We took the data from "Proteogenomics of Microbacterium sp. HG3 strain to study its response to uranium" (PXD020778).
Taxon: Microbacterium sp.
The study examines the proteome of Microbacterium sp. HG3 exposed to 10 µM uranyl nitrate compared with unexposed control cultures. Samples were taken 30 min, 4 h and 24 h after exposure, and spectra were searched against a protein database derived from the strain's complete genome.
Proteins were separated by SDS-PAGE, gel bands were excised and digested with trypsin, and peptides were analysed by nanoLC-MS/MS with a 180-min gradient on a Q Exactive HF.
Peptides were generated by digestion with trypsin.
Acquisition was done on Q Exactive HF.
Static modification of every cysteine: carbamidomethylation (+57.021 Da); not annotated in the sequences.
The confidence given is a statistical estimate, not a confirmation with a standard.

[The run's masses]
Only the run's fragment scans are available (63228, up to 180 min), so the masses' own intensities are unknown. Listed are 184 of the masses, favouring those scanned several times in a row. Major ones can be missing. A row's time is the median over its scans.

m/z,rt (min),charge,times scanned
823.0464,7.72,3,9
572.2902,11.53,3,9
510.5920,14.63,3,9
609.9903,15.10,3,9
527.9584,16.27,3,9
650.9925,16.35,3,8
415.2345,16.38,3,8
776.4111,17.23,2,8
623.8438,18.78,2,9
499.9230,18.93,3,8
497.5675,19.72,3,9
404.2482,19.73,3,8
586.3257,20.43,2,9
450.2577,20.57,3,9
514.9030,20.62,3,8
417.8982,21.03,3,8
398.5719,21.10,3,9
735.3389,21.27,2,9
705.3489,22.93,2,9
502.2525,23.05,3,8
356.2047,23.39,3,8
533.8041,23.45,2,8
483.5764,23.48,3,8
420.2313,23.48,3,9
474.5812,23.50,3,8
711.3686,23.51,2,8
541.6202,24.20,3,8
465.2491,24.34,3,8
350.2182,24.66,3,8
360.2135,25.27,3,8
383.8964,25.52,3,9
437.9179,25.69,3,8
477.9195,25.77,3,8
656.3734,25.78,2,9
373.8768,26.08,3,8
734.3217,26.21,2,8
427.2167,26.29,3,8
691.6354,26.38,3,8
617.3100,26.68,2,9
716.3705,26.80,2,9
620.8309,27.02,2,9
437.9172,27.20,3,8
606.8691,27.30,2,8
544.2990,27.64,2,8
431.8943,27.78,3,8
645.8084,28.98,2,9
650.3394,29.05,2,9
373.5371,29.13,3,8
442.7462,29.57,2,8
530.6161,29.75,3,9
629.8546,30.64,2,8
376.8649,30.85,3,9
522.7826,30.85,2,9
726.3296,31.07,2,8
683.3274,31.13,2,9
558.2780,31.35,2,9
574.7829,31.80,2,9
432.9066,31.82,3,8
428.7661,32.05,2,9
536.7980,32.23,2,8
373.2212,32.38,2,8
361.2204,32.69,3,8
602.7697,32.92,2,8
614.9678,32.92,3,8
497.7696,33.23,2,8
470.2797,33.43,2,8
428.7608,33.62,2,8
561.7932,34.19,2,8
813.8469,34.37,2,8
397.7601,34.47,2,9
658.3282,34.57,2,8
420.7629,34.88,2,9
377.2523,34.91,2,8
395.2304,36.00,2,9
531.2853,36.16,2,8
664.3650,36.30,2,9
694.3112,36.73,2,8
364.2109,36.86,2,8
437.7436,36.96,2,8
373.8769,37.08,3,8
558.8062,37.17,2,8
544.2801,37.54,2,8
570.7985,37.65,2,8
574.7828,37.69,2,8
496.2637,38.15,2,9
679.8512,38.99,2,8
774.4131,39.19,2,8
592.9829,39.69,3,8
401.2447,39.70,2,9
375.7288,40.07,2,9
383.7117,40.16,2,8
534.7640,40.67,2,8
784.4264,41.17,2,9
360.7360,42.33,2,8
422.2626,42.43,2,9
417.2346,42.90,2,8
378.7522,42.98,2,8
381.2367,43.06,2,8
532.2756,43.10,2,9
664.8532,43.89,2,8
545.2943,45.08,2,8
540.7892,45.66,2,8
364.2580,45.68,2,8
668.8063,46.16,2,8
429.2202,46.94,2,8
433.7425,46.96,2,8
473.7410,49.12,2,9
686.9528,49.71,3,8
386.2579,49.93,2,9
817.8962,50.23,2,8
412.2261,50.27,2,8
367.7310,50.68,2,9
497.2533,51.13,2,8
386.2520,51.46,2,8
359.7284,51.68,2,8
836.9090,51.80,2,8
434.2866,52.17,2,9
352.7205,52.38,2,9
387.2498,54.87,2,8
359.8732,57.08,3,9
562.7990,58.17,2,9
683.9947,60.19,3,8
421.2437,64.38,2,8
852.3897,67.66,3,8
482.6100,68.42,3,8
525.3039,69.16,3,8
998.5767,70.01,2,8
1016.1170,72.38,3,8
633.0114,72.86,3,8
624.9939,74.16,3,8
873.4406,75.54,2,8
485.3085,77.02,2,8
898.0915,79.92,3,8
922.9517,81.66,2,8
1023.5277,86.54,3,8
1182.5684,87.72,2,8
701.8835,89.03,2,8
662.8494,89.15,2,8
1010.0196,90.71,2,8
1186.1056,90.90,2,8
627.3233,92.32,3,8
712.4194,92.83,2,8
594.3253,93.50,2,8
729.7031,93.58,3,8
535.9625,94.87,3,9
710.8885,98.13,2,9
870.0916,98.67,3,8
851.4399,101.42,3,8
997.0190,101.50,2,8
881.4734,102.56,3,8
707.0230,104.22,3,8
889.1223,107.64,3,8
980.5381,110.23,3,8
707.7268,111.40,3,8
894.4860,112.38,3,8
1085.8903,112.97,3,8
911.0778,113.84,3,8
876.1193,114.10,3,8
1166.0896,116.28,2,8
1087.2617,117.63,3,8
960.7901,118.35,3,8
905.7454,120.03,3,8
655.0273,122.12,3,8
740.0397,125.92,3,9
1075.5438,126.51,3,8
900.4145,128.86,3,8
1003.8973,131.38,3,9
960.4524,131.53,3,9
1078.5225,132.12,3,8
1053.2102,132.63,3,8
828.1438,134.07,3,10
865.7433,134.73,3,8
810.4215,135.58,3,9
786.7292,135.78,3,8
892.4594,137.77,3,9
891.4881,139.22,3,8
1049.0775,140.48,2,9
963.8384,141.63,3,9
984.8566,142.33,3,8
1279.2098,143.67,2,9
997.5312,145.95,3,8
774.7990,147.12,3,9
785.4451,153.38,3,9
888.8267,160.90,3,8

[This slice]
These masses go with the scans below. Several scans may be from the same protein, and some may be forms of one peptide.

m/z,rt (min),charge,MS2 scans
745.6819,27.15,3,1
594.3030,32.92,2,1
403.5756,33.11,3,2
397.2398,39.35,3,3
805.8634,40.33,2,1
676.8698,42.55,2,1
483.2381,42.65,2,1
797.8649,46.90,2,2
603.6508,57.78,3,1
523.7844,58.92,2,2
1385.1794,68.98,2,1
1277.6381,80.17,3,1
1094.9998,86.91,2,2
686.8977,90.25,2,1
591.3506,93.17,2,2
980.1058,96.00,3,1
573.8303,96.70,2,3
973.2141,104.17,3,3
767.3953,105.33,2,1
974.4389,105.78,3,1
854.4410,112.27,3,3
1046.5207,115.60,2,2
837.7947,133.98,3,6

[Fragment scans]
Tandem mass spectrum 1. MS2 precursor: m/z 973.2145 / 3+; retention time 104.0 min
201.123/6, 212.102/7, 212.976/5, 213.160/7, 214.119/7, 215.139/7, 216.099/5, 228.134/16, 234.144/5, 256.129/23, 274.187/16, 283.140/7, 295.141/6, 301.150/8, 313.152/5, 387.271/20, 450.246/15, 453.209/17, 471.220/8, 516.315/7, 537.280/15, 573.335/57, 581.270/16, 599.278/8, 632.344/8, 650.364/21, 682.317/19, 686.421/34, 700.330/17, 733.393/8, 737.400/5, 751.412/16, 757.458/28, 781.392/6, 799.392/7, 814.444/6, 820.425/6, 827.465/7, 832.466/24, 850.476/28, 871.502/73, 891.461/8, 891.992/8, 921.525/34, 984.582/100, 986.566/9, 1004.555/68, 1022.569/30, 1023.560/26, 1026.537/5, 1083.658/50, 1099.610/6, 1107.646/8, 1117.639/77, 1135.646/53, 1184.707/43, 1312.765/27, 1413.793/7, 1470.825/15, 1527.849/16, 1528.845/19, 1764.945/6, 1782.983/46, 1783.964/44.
Best hit: IAAGHSLTVATLPGTGGTQTVINALGELVR (90%)
Fragment assignments:
- y_2+, 274.187
- y_3+, 387.271
- y_4+, 516.315
- y_5+, 573.335
- y_6+, 686.421
- y_7+, 757.458
- y_8+, 871.502
- y_9+, 984.582
- y_10+, 1083.658
- y_11+, 1184.707
- y_12+, 1312.765
- y_13+, 1413.793
- y_14+, 1470.825
- y_15+, 1527.849
- y_18+, 1782.983
- y_18++, 891.992
- b_5+, 450.246
- b_6+, 537.280
- b_7+, 650.364
- b_8+, 751.412
- b_9+, 850.476
- b_10+, 921.525
- b_11+, 1022.569
- b_12+, 1135.646
- y_18-H2O+, 1764.945
- b_7-H2O+, 632.344
- b_8-H2O+, 733.393
- b_9-H2O+, 832.466
- b_11-H2O+, 1004.555
- b_12-H2O+, 1117.639
- internal-SL, 201.123
- internal-VI, 213.160
- internal-LT, 215.139
- internal-GTG, 216.099
- internal-IN, 228.134
- internal-PGT, 256.129
- internal-PGTG, 313.152
- internal-PGTGGT, 471.220
- y_15+ isotope, 1528.845

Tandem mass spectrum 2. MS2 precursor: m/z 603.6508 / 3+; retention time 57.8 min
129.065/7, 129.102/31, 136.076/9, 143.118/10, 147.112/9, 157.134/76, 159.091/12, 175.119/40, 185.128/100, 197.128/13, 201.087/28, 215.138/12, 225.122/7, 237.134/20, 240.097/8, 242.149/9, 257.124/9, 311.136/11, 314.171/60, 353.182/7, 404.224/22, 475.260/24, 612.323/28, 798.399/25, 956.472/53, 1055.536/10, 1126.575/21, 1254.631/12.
Best hit: LAEIQQAVSAWHATQR (99%)
Fragment assignments:
- y_1+, 175.119
- y_3+, 404.224
- y_4+, 475.260
- y_5+, 612.323
- y_6+, 798.399
- y_8+, 956.472
- y_9+, 1055.536
- y_10+, 1126.575
- y_11+, 1254.631
- b_2+, 185.128
- b_3+, 314.171
- a_2+, 157.134
- internal-AE, 201.087
- internal-IQ, 242.149
- internal-QQ, 257.124
- immonium W, 159.091

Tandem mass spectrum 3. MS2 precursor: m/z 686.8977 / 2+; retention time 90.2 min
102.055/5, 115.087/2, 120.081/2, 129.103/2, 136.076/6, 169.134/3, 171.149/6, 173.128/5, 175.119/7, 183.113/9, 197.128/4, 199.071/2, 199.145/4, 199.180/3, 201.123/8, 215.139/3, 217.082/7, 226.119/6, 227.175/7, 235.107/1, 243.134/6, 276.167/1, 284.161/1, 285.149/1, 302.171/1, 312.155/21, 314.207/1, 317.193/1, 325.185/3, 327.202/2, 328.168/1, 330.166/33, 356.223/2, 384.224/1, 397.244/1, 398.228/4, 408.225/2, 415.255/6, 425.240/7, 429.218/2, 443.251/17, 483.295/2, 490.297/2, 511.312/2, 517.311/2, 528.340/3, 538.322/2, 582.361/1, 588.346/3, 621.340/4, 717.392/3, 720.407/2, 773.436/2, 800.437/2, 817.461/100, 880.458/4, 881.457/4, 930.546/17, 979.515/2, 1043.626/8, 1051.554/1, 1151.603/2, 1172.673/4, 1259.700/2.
Best hit: LSELLPVMTLTR (99%)
Fragment assignments:
- y_1+, 175.119
- y_2+, 276.167
- y_4+, 490.297
- y_5+, 621.340
- y_6+, 720.407
- y_7+, 817.461
- y_8+, 930.546
- y_9+, 1043.626
- y_10+, 1172.673
- y_11+, 1259.700
- b_2+, 201.123
- b_3+, 330.166
- b_4+, 443.251
- y_7-NH3+, 800.437
- b_2-H2O+, 183.113
- b_3-H2O+, 312.155
- b_4-H2O+, 425.240
- b_5-H2O+, 538.322
- a_2+, 173.128
- a_3+, 302.171
- a_4+, 415.255
- internal-PV-CO, 169.134
- internal-PV, 197.128
- internal-SE-H2O, 199.071
- internal-LL-CO, 199.180
- internal-TL, 215.139
- internal-SE, 217.082
- internal-LL, 227.175
- internal-EL, 243.134
- internal-PVM, 328.168
- internal-PVMT, 429.218
- immonium E, 102.055

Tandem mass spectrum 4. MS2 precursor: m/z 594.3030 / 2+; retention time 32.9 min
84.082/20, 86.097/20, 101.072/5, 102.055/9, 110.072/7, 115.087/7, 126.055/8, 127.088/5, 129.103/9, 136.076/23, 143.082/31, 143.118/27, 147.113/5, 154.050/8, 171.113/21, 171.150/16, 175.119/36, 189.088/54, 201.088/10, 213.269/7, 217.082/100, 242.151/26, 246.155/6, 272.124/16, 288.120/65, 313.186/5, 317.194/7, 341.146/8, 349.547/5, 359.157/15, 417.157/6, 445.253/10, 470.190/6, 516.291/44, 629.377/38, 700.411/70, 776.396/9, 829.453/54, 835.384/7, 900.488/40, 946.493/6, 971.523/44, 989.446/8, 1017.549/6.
Best hit: SEAAEALAQAAR (99%)
Fragment assignments:
- y_1+, 175.119
- y_2+, 246.155
- y_3+, 317.194
- y_4+, 445.253
- y_5+, 516.291
- y_6+, 629.377
- y_7+, 700.411
- y_8+, 829.453
- y_9+, 900.488
- y_10+, 971.523
- b_2+, 217.082
- b_3+, 288.120
- b_4+, 359.157
- b_4-H2O+, 341.146
- b_5-H2O+, 470.190
- a_2+, 189.088
- internal-AA-CO, 115.087
- internal-AA, 143.082
- internal-EA, 201.088
- internal-EAA, 272.124
- internal-LAQ, 313.186
- immonium L/I, 86.097
- immonium Q, 101.072
- immonium E, 102.055

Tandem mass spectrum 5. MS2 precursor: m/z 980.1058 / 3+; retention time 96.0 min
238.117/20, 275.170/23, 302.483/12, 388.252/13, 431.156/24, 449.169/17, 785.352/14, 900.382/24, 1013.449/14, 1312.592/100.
Best hit: EGFDIGFEM(ox)SGAPSALPAMIDNMNHGGR selected as M+1 (60%)
Fragment assignments:
- y_7+, 785.352
- y_8+, 900.382
- y_12+, 1312.592
- b_4+, 449.169
- b_4-H2O+, 431.156

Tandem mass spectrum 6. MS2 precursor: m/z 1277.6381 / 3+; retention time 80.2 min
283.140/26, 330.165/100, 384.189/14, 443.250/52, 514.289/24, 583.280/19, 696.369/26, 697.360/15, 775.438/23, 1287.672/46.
Best hit: SIELAPGQTAQLPNGLGSVTFEDESPAGATDASQSVKR selected as M+2 (40%); or SIELAPGQTAQLPN(deam)GLGSVTFEDESPAGATDASQSVKR selected as M+1 (15%)
Fragment assignments for the first candidate:
- y_7+, 775.438
- y_13+, 1287.672
- b_3+, 330.165
- b_4+, 443.250
- b_5+, 514.289
- internal-PGQ, 283.140
- internal-PGQT, 384.189
- internal-PGQTAQ, 583.280

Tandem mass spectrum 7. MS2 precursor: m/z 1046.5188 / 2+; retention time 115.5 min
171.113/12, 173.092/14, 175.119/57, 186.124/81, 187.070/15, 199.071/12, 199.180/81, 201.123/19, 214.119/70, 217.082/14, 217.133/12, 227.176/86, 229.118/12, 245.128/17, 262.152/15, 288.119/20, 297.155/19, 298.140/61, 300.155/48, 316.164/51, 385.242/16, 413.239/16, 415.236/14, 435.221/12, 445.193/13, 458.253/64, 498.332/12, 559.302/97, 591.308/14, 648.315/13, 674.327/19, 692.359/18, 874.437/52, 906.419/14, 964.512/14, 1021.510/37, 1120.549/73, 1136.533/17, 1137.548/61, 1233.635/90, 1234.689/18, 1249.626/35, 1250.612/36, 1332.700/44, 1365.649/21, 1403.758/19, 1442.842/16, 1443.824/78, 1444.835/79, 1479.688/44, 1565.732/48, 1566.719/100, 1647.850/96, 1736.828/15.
Best hit: DTVEPFAVLTLEESVAESR (90%)
Fragment assignments:
- y_1+, 175.119
- y_2+, 262.152
- y_8+, 906.419
- y_10+, 1120.549
- y_11+, 1233.635
- y_12+, 1332.700
- y_15+, 1647.850
- b_2+, 217.082
- b_4+, 445.193
- y_2-NH3+, 245.128
- b_2-H2O+, 199.071
- b_3-H2O+, 298.140
- internal-AES, 288.119
- internal-VAE, 300.155
- internal-PFA, 316.164
- internal-PFAV, 415.236
Probable second peptide in the scan: LLEGLSNDLDFSLDTPWR, charge 2, m/z 1046.02; its peaks: b_2+ 227.176, b_4+ 413.239, y_3+ 458.253, y_4+ 559.302, y_5+ 674.327, y_7+ 874.437, y_8+ 1021.510, y_9+ 1136.533, y_10+ 1249.626, y_13+ 1565.732

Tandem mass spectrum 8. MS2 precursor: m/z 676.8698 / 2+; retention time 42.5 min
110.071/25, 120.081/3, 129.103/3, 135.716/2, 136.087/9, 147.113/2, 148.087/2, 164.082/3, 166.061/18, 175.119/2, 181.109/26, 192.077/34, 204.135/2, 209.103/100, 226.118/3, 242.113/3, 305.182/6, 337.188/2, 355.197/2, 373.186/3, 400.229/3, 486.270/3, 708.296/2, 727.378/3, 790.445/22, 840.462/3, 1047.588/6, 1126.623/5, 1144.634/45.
Best hit: AHPGSLPQFITGK (99%)
Fragment assignments:
- y_1+, 147.113
- y_2+, 204.135
- y_3+, 305.182
- y_7+, 790.445
- y_10+, 1047.588
- y_11+, 1144.634
- b_2+, 209.103
- y_1-H2O+, 129.103
- y_11-H2O+, 1126.623
- a_2+, 181.109
- internal-PQ, 226.118
- internal-PGS, 242.113
- internal-PGSL, 355.197
- internal-PQF, 373.186
- internal-LPQF, 486.270
- immonium H, 110.071
- immonium F, 120.081

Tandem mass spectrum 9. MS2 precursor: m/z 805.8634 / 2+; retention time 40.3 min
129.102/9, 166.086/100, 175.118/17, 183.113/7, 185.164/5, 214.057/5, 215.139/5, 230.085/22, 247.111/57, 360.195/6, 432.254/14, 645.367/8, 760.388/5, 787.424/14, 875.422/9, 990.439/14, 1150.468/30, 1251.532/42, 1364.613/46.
Best hit: VM(ox)LTCDDDNVGSIR (99%)
Fragment assignments:
- y_1+, 175.118
- y_4+, 432.254
- y_6+, 645.367
- y_7+, 760.388
- y_8+, 875.422
- y_9+, 990.439
- y_10+, 1150.468
- y_11+, 1251.532
- y_12+, 1364.613
- b_2+, 247.111
- b_3+, 360.195
- b_2-CH4SO+, 183.113
- internal-LT, 215.139

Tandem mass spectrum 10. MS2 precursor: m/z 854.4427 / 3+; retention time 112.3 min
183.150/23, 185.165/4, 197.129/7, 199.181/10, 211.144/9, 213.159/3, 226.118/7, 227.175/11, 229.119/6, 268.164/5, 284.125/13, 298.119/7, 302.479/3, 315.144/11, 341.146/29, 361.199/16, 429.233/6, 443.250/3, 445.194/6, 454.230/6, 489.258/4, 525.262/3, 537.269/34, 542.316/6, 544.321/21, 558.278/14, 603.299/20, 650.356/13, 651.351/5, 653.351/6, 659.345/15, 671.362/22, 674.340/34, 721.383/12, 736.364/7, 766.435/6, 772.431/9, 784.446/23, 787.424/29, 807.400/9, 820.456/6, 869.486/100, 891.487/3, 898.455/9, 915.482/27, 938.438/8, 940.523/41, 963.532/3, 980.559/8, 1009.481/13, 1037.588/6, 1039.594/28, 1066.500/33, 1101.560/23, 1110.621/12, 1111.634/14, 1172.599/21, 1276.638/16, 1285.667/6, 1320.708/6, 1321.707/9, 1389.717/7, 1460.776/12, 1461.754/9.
Best hit: LVDEAHAAMAGPLLAWQLANQWR (99%)
Fragment assignments:
- y_2+, 361.199
- y_3+, 489.258
- y_4+, 603.299
- y_5+, 674.340
- y_6+, 787.424
- y_7+, 915.482
- y_8+, 1101.560
- y_9+, 1172.599
- y_10+, 1285.667
- b_2+, 213.159
- b_7+, 736.364
- b_8+, 807.400
- b_9+, 938.438
- b_10+, 1009.481
- b_11+, 1066.500
- b_13+, 1276.638
- b_14+, 1389.717
- b_15+, 1460.776
- y_7-NH3+, 898.455
- a_2+, 185.165
- internal-AGP, 226.118
- internal-GPL, 268.164

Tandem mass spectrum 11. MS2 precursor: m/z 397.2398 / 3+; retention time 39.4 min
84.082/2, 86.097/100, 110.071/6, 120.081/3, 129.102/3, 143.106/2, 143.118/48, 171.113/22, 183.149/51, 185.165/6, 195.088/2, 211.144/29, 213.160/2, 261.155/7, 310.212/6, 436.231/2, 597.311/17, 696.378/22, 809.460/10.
Best hit: GLLPLVAQHGGK (90%)
Fragment assignments:
- y_3+, 261.155
- y_6+, 597.311
- y_7+, 696.378
- y_8+, 809.460
- b_2+, 171.113
- y_1-H2O+, 129.102
- a_2+, 143.118
- internal-LP-CO, 183.149
- internal-LV-CO, 185.165
- internal-HG, 195.088
- internal-LP, 211.144
- internal-LV, 213.160
- internal-PLV, 310.212
- internal-VAQH, 436.231
- immonium K-NH3, 84.082
- immonium L/I, 86.097
- immonium H, 110.071

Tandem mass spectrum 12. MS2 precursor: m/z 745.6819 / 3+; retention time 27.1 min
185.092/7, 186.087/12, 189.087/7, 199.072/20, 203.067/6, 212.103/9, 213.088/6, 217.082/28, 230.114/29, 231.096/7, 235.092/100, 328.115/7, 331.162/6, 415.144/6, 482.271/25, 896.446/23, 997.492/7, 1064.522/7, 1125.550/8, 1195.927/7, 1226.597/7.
Best hit: RPVEPSTETQTTQISDTESE (90%)
Fragment assignments:
- y_2+, 235.092
- b_4+, 482.271
- b_8+, 896.446
- b_9+, 997.492
- b_10+, 1125.550
- b_11+, 1226.597
- y_2-H2O+, 217.082
- internal-PS, 185.092
- internal-ST, 189.087
- internal-SD, 203.067
- internal-TQ-H2O, 212.103
- internal-TE-H2O, 213.088
- internal-TQ, 230.114
- internal-TE, 231.096
- internal-TQT, 331.162

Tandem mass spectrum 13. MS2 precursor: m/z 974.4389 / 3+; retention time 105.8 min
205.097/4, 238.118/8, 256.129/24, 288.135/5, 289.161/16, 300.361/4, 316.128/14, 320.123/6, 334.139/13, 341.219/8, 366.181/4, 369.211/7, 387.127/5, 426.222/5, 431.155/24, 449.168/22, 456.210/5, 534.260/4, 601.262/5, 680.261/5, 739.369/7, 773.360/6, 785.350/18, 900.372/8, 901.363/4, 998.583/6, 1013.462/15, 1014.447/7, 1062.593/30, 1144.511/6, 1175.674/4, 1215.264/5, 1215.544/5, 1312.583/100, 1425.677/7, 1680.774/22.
Best hit: EGFDIGFEMSGAPSALPAMIDNMNHGGR (90%)
Fragment assignments:
- y_3+, 289.161
- y_4+, 426.222
- y_7+, 785.350
- y_8+, 900.372
- y_9+, 1013.462
- y_10+, 1144.511
- y_11+, 1215.544
- y_12+, 1312.583
- y_13+, 1425.677
- y_16+, 1680.774
- b_3+, 334.139
- b_4+, 449.168
- y_4-NH3++, 205.097
- b_3-H2O+, 316.128
- b_4-H2O+, 431.155
- b_6-H2O+, 601.262
- internal-APS-H2O, 238.118
- internal-APS, 256.129
- internal-GFD, 320.123
- internal-PSAL, 369.211

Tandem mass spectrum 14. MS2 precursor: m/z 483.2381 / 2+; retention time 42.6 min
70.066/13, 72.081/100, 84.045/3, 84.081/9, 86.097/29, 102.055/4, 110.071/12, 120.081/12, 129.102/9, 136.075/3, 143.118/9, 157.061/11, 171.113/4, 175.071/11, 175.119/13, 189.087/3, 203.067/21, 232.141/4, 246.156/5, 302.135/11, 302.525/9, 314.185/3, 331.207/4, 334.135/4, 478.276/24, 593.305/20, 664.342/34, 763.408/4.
Best hit: SDVADFVGR (99%)
Fragment assignments:
- y_1+, 175.119
- y_2+, 232.141
- y_3+, 331.207
- y_4+, 478.276
- y_5+, 593.305
- y_6+, 664.342
- y_7+, 763.408
- b_2+, 203.067
- b_3+, 302.135
- y_3-NH3+, 314.185
- a_2+, 175.071
- internal-VA-CO, 143.118
- internal-VA, 171.113
- immonium V, 72.081
- immonium F, 120.081

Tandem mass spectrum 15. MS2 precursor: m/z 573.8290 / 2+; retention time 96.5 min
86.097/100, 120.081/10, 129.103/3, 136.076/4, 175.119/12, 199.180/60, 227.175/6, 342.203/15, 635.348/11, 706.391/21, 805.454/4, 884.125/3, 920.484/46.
Best hit: LIDVAAFLER (99%)
Fragment assignments:
- y_1+, 175.119
- y_5+, 635.348
- y_6+, 706.391
- y_7+, 805.454
- y_8+, 920.484
- b_2+, 227.175
- b_3+, 342.203
- a_2+, 199.180
- immonium L/I, 86.097
- immonium F, 120.081

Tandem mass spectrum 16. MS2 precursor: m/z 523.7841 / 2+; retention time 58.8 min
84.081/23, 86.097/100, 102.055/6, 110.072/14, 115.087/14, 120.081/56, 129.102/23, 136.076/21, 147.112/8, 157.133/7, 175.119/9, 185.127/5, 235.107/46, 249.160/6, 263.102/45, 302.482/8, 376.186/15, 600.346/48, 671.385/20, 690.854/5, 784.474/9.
Best hit: DFLAPSLQR (99%)
Fragment assignments:
- y_1+, 175.119
- y_5+, 600.346
- y_6+, 671.385
- y_7+, 784.474
- b_2+, 263.102
- b_3+, 376.186
- a_2+, 235.107
- internal-LA-CO, 157.133
- internal-LA, 185.127
- immonium L/I, 86.097
- immonium F, 120.081

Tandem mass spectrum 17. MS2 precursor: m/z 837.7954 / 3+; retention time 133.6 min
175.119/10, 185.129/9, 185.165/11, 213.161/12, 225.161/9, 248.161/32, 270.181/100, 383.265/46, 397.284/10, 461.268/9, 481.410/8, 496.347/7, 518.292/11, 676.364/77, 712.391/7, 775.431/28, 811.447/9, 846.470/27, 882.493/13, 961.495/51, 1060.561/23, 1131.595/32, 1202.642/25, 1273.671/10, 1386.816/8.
Best hit: AVVILDEAAATALAAAVDAVGTGNVTK (99%)
Fragment assignments:
- y_2+, 248.161
- y_4+, 461.268
- y_5+, 518.292
- y_7+, 676.364
- y_8+, 775.431
- y_9+, 846.470
- y_10+, 961.495
- y_11+, 1060.561
- y_12+, 1131.595
- y_13+, 1202.642
- y_14+, 1273.671
- b_3+, 270.181
- b_4+, 383.265
- b_5+, 496.347
- b_8+, 811.447
- b_9+, 882.493
- internal-AL, 185.129
- internal-VI-CO, 185.165
- internal-VI, 213.161

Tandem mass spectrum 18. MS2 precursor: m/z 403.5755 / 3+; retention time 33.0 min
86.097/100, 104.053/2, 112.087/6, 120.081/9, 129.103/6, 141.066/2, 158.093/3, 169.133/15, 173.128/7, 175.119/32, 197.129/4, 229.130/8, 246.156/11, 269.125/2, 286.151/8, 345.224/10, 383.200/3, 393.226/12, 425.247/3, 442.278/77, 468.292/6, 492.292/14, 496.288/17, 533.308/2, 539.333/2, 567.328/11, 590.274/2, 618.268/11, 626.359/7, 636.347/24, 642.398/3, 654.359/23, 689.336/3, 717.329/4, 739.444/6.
Best hit: REPLASLPVAR (99%)
Fragment assignments:
- y_1+, 175.119
- y_2+, 246.156
- y_3+, 345.224
- y_4+, 442.278
- y_6+, 642.398
- b_2+, 286.151
- b_3+, 383.200
- b_4+, 496.288
- b_5+, 567.328
- b_6+, 654.359
- y_1-NH3+, 158.093
- y_2-NH3+, 229.130
- y_4-NH3+, 425.247
- b_2-NH3+, 269.125
- b_6-H2O+, 636.347
- a_4+, 468.292
- a_5+, 539.333
- a_6+, 626.359
- internal-PV-CO, 169.133
- internal-PV, 197.129
- immonium L/I, 86.097
- immonium R-NH3, 112.087

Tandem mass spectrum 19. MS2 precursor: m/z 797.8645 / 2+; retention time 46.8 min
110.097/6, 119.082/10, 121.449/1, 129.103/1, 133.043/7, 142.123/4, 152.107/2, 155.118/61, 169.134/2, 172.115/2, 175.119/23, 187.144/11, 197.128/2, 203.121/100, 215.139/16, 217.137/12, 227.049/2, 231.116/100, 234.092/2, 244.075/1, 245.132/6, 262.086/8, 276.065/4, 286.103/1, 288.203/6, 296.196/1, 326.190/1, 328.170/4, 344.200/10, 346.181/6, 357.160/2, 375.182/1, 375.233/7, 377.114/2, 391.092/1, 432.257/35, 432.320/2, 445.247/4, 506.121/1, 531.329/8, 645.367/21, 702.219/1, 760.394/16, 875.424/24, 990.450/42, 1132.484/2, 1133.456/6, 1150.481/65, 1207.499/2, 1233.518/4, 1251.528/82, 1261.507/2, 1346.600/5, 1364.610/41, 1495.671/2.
Compared with scan 9, the neutral mass is about 16.00 Da lighter. The peaks in common include that scan's y_4+, y_6+, y_7+, y_8+, y_9+, y_10+, y_11+ and y_12+. Shifted by that mass: that scan's b_2+ to 231.116, b_3+ to 344.200.
Best hit: VMLTCDDDNVGSIR (99%)
Fragment assignments:
- y_1+, 175.119
- y_2+, 288.203
- y_3+, 375.233
- y_4+, 432.257
- y_5+, 531.329
- y_6+, 645.367
- y_7+, 760.394
- y_8+, 875.424
- y_9+, 990.450
- y_10+, 1150.481
- y_11+, 1251.528
- y_12+, 1364.610
- b_2+, 231.116
- b_3+, 344.200
- b_4+, 445.247
- y_10-NH3+, 1133.456
- y_11-H2O+, 1233.518
- y_12-H2O+, 1346.600
- b_3-H2O+, 326.190
- a_2+, 203.121
- internal-LT-CO, 187.144
- internal-LT-H2O, 197.128
- internal-LT, 215.139
- internal-ML-CO, 217.137
- internal-TC-CO, 234.092
- internal-TC-H2O, 244.075
- internal-ML, 245.132
- internal-TC, 262.086
- internal-CD, 276.065
- internal-MLT-H2O, 328.170
- internal-MLT, 346.181
- internal-TCD, 377.114
- internal-CDD, 391.092
- internal-CDDD, 506.121
- immonium C(cam), 133.043

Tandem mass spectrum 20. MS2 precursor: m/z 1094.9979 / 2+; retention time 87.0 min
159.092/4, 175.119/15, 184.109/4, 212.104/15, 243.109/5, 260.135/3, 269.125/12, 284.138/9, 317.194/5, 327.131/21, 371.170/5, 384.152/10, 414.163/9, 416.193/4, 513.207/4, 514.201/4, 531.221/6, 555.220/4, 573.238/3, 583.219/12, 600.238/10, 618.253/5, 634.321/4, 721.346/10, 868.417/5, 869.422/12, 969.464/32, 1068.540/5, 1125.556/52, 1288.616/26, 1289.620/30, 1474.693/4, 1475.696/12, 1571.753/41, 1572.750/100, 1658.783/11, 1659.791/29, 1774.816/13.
Best hit: FGPNDSPWYGVTFSSTEAAR (99%)
Fragment assignments:
- y_1+, 175.119
- y_3+, 317.194
- y_6+, 634.321
- y_7+, 721.346
- y_8+, 868.417
- y_9+, 969.464
- y_10+, 1068.540
- y_11+, 1125.556
- y_12+, 1288.616
- y_13+, 1474.693
- y_14+, 1571.753
- y_15+, 1658.783
- b_4+, 416.193
- b_5+, 531.221
- b_6+, 618.253
- b_3-H2O+, 284.138
- b_5-H2O+, 513.207
- b_6-H2O+, 600.238
- internal-PN-CO, 184.109
- internal-PN, 212.104
- internal-GPN, 269.125
- internal-PND, 327.131
- internal-SPW, 371.170
- internal-GPND, 384.152
- internal-PNDS, 414.163
- immonium W, 159.092
- y_12+ isotope, 1289.620

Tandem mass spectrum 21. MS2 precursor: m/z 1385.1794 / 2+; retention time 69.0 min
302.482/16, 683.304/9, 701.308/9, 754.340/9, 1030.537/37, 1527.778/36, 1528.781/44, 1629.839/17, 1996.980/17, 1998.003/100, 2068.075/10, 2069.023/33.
Best hit: GADETAGVAPEAATPEVTAPQGPVTFER selected as M+1 (60%)
Fragment assignments:
- y_9+, 1030.537
- y_14+, 1527.778
- y_19+, 1996.980
- y_20+, 2068.075
- b_8+, 701.308
- b_8-H2O+, 683.304
- b_9-H2O+, 754.340
- y_14+ isotope, 1528.781

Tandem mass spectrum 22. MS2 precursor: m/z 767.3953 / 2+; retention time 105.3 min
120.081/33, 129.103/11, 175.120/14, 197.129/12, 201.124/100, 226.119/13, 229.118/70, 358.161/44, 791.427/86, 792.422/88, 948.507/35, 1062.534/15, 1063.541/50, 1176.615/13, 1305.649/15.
Best hit: DIEIDGVPYLWGR selected as M+1 (80%)
Fragment assignments:
- y_1+, 175.120
- y_6+, 791.427
- y_9+, 1062.534
- b_2+, 229.118
- b_3+, 358.161
- a_2+, 201.124
- internal-VP, 197.129
- y_9+ isotope, 1063.541

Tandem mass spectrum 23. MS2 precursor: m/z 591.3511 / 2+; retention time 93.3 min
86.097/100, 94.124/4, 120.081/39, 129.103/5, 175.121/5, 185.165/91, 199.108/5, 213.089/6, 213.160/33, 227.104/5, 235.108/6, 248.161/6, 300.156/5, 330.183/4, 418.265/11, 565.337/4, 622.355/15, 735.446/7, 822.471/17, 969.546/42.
Best hit: VIFSLGFGLTK (99%)
Fragment assignments:
- y_2+, 248.161
- y_4+, 418.265
- y_5+, 565.337
- y_6+, 622.355
- y_7+, 735.446
- y_8+, 822.471
- y_9+, 969.546
- b_2+, 213.160
- y_1-H2O+, 129.103
- a_2+, 185.165
- internal-FS, 235.108
- immonium L/I, 86.097
- immonium F, 120.081

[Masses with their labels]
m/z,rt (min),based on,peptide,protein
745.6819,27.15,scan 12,RPVEPSTETQTTQISDTESE,-
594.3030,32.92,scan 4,SEAAEALAQAAR,AAA family ATPase (A0AAJ5VEP0)
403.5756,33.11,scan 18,REPLASLPVAR,AAA family ATPase (A0AAJ5VEP0)
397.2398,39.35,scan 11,GLLPLVAQHGGK,AAA family ATPase (A0AAJ5VEP0)
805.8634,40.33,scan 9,VM(ox)LTCDDDNVGSIR,-
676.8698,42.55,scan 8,AHPGSLPQFITGK,AAA family ATPase (A0AAJ5VEP0)
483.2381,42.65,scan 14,SDVADFVGR,AAA family ATPase (A0AAJ5VEP0)
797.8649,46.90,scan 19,VMLTCDDDNVGSIR,-
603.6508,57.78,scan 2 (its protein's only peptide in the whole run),LAEIQQAVSAWHATQR,Uncharacterized protein (A0AAD3X225) (rests on one peptide)
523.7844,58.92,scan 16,DFLAPSLQR,-
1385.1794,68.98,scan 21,GADETAGVAPEAATPEVTAPQGPVTFER selected as M+1 (uncertain),-
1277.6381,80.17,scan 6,SIELAPGQTAQLPNGLGSVTFEDESPAGATDASQSVKR selected as M+2 (only a guess),-
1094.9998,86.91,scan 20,FGPNDSPWYGVTFSSTEAAR,AAA family ATPase (A0AAJ5VEP0)
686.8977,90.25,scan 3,LSELLPVMTLTR,AAA family ATPase (A0AAJ5VEP0)
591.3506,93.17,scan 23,VIFSLGFGLTK,AAA family ATPase (A0AAJ5VEP0)
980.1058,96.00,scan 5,EGFDIGFEM(ox)SGAPSALPAMIDNMNHGGR selected as M+1 (uncertain),"L-threonine 3-dehydrogenase (A0AAD3X5K5), if the peptide is right"
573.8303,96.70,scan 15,LIDVAAFLER,-
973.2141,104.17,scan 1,IAAGHSLTVATLPGTGGTQTVINALGELVR,AAA family ATPase (A0AAJ5VEP0)
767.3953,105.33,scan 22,DIEIDGVPYLWGR selected as M+1 (uncertain),"dapE, if the peptide is right"
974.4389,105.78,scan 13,EGFDIGFEMSGAPSALPAMIDNMNHGGR,L-threonine 3-dehydrogenase (A0AAD3X5K5)
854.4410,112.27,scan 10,LVDEAHAAMAGPLLAWQLANQWR,AAA family ATPase (A0AAJ5VEP0)
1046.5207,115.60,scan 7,DTVEPFAVLTLEESVAESR,AAA family ATPase (A0AAJ5VEP0)
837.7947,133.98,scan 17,AVVILDEAAATALAAAVDAVGTGNVTK,-

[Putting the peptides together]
- Scans 1, 3, 4, 7, 8, 10, 11, 14, 18, 20 and 23: 11 peptides of AAA family ATPase (PWF71_12555, A0AAJ5VEP0, Microbacterium maritypicum). These scans cover residues 55-67, 281-310, 434-445, 451-470, 630-640, 730-752, 875-886, 993-1020, 1023-1033 and 1131-1142 of its 1222 residues.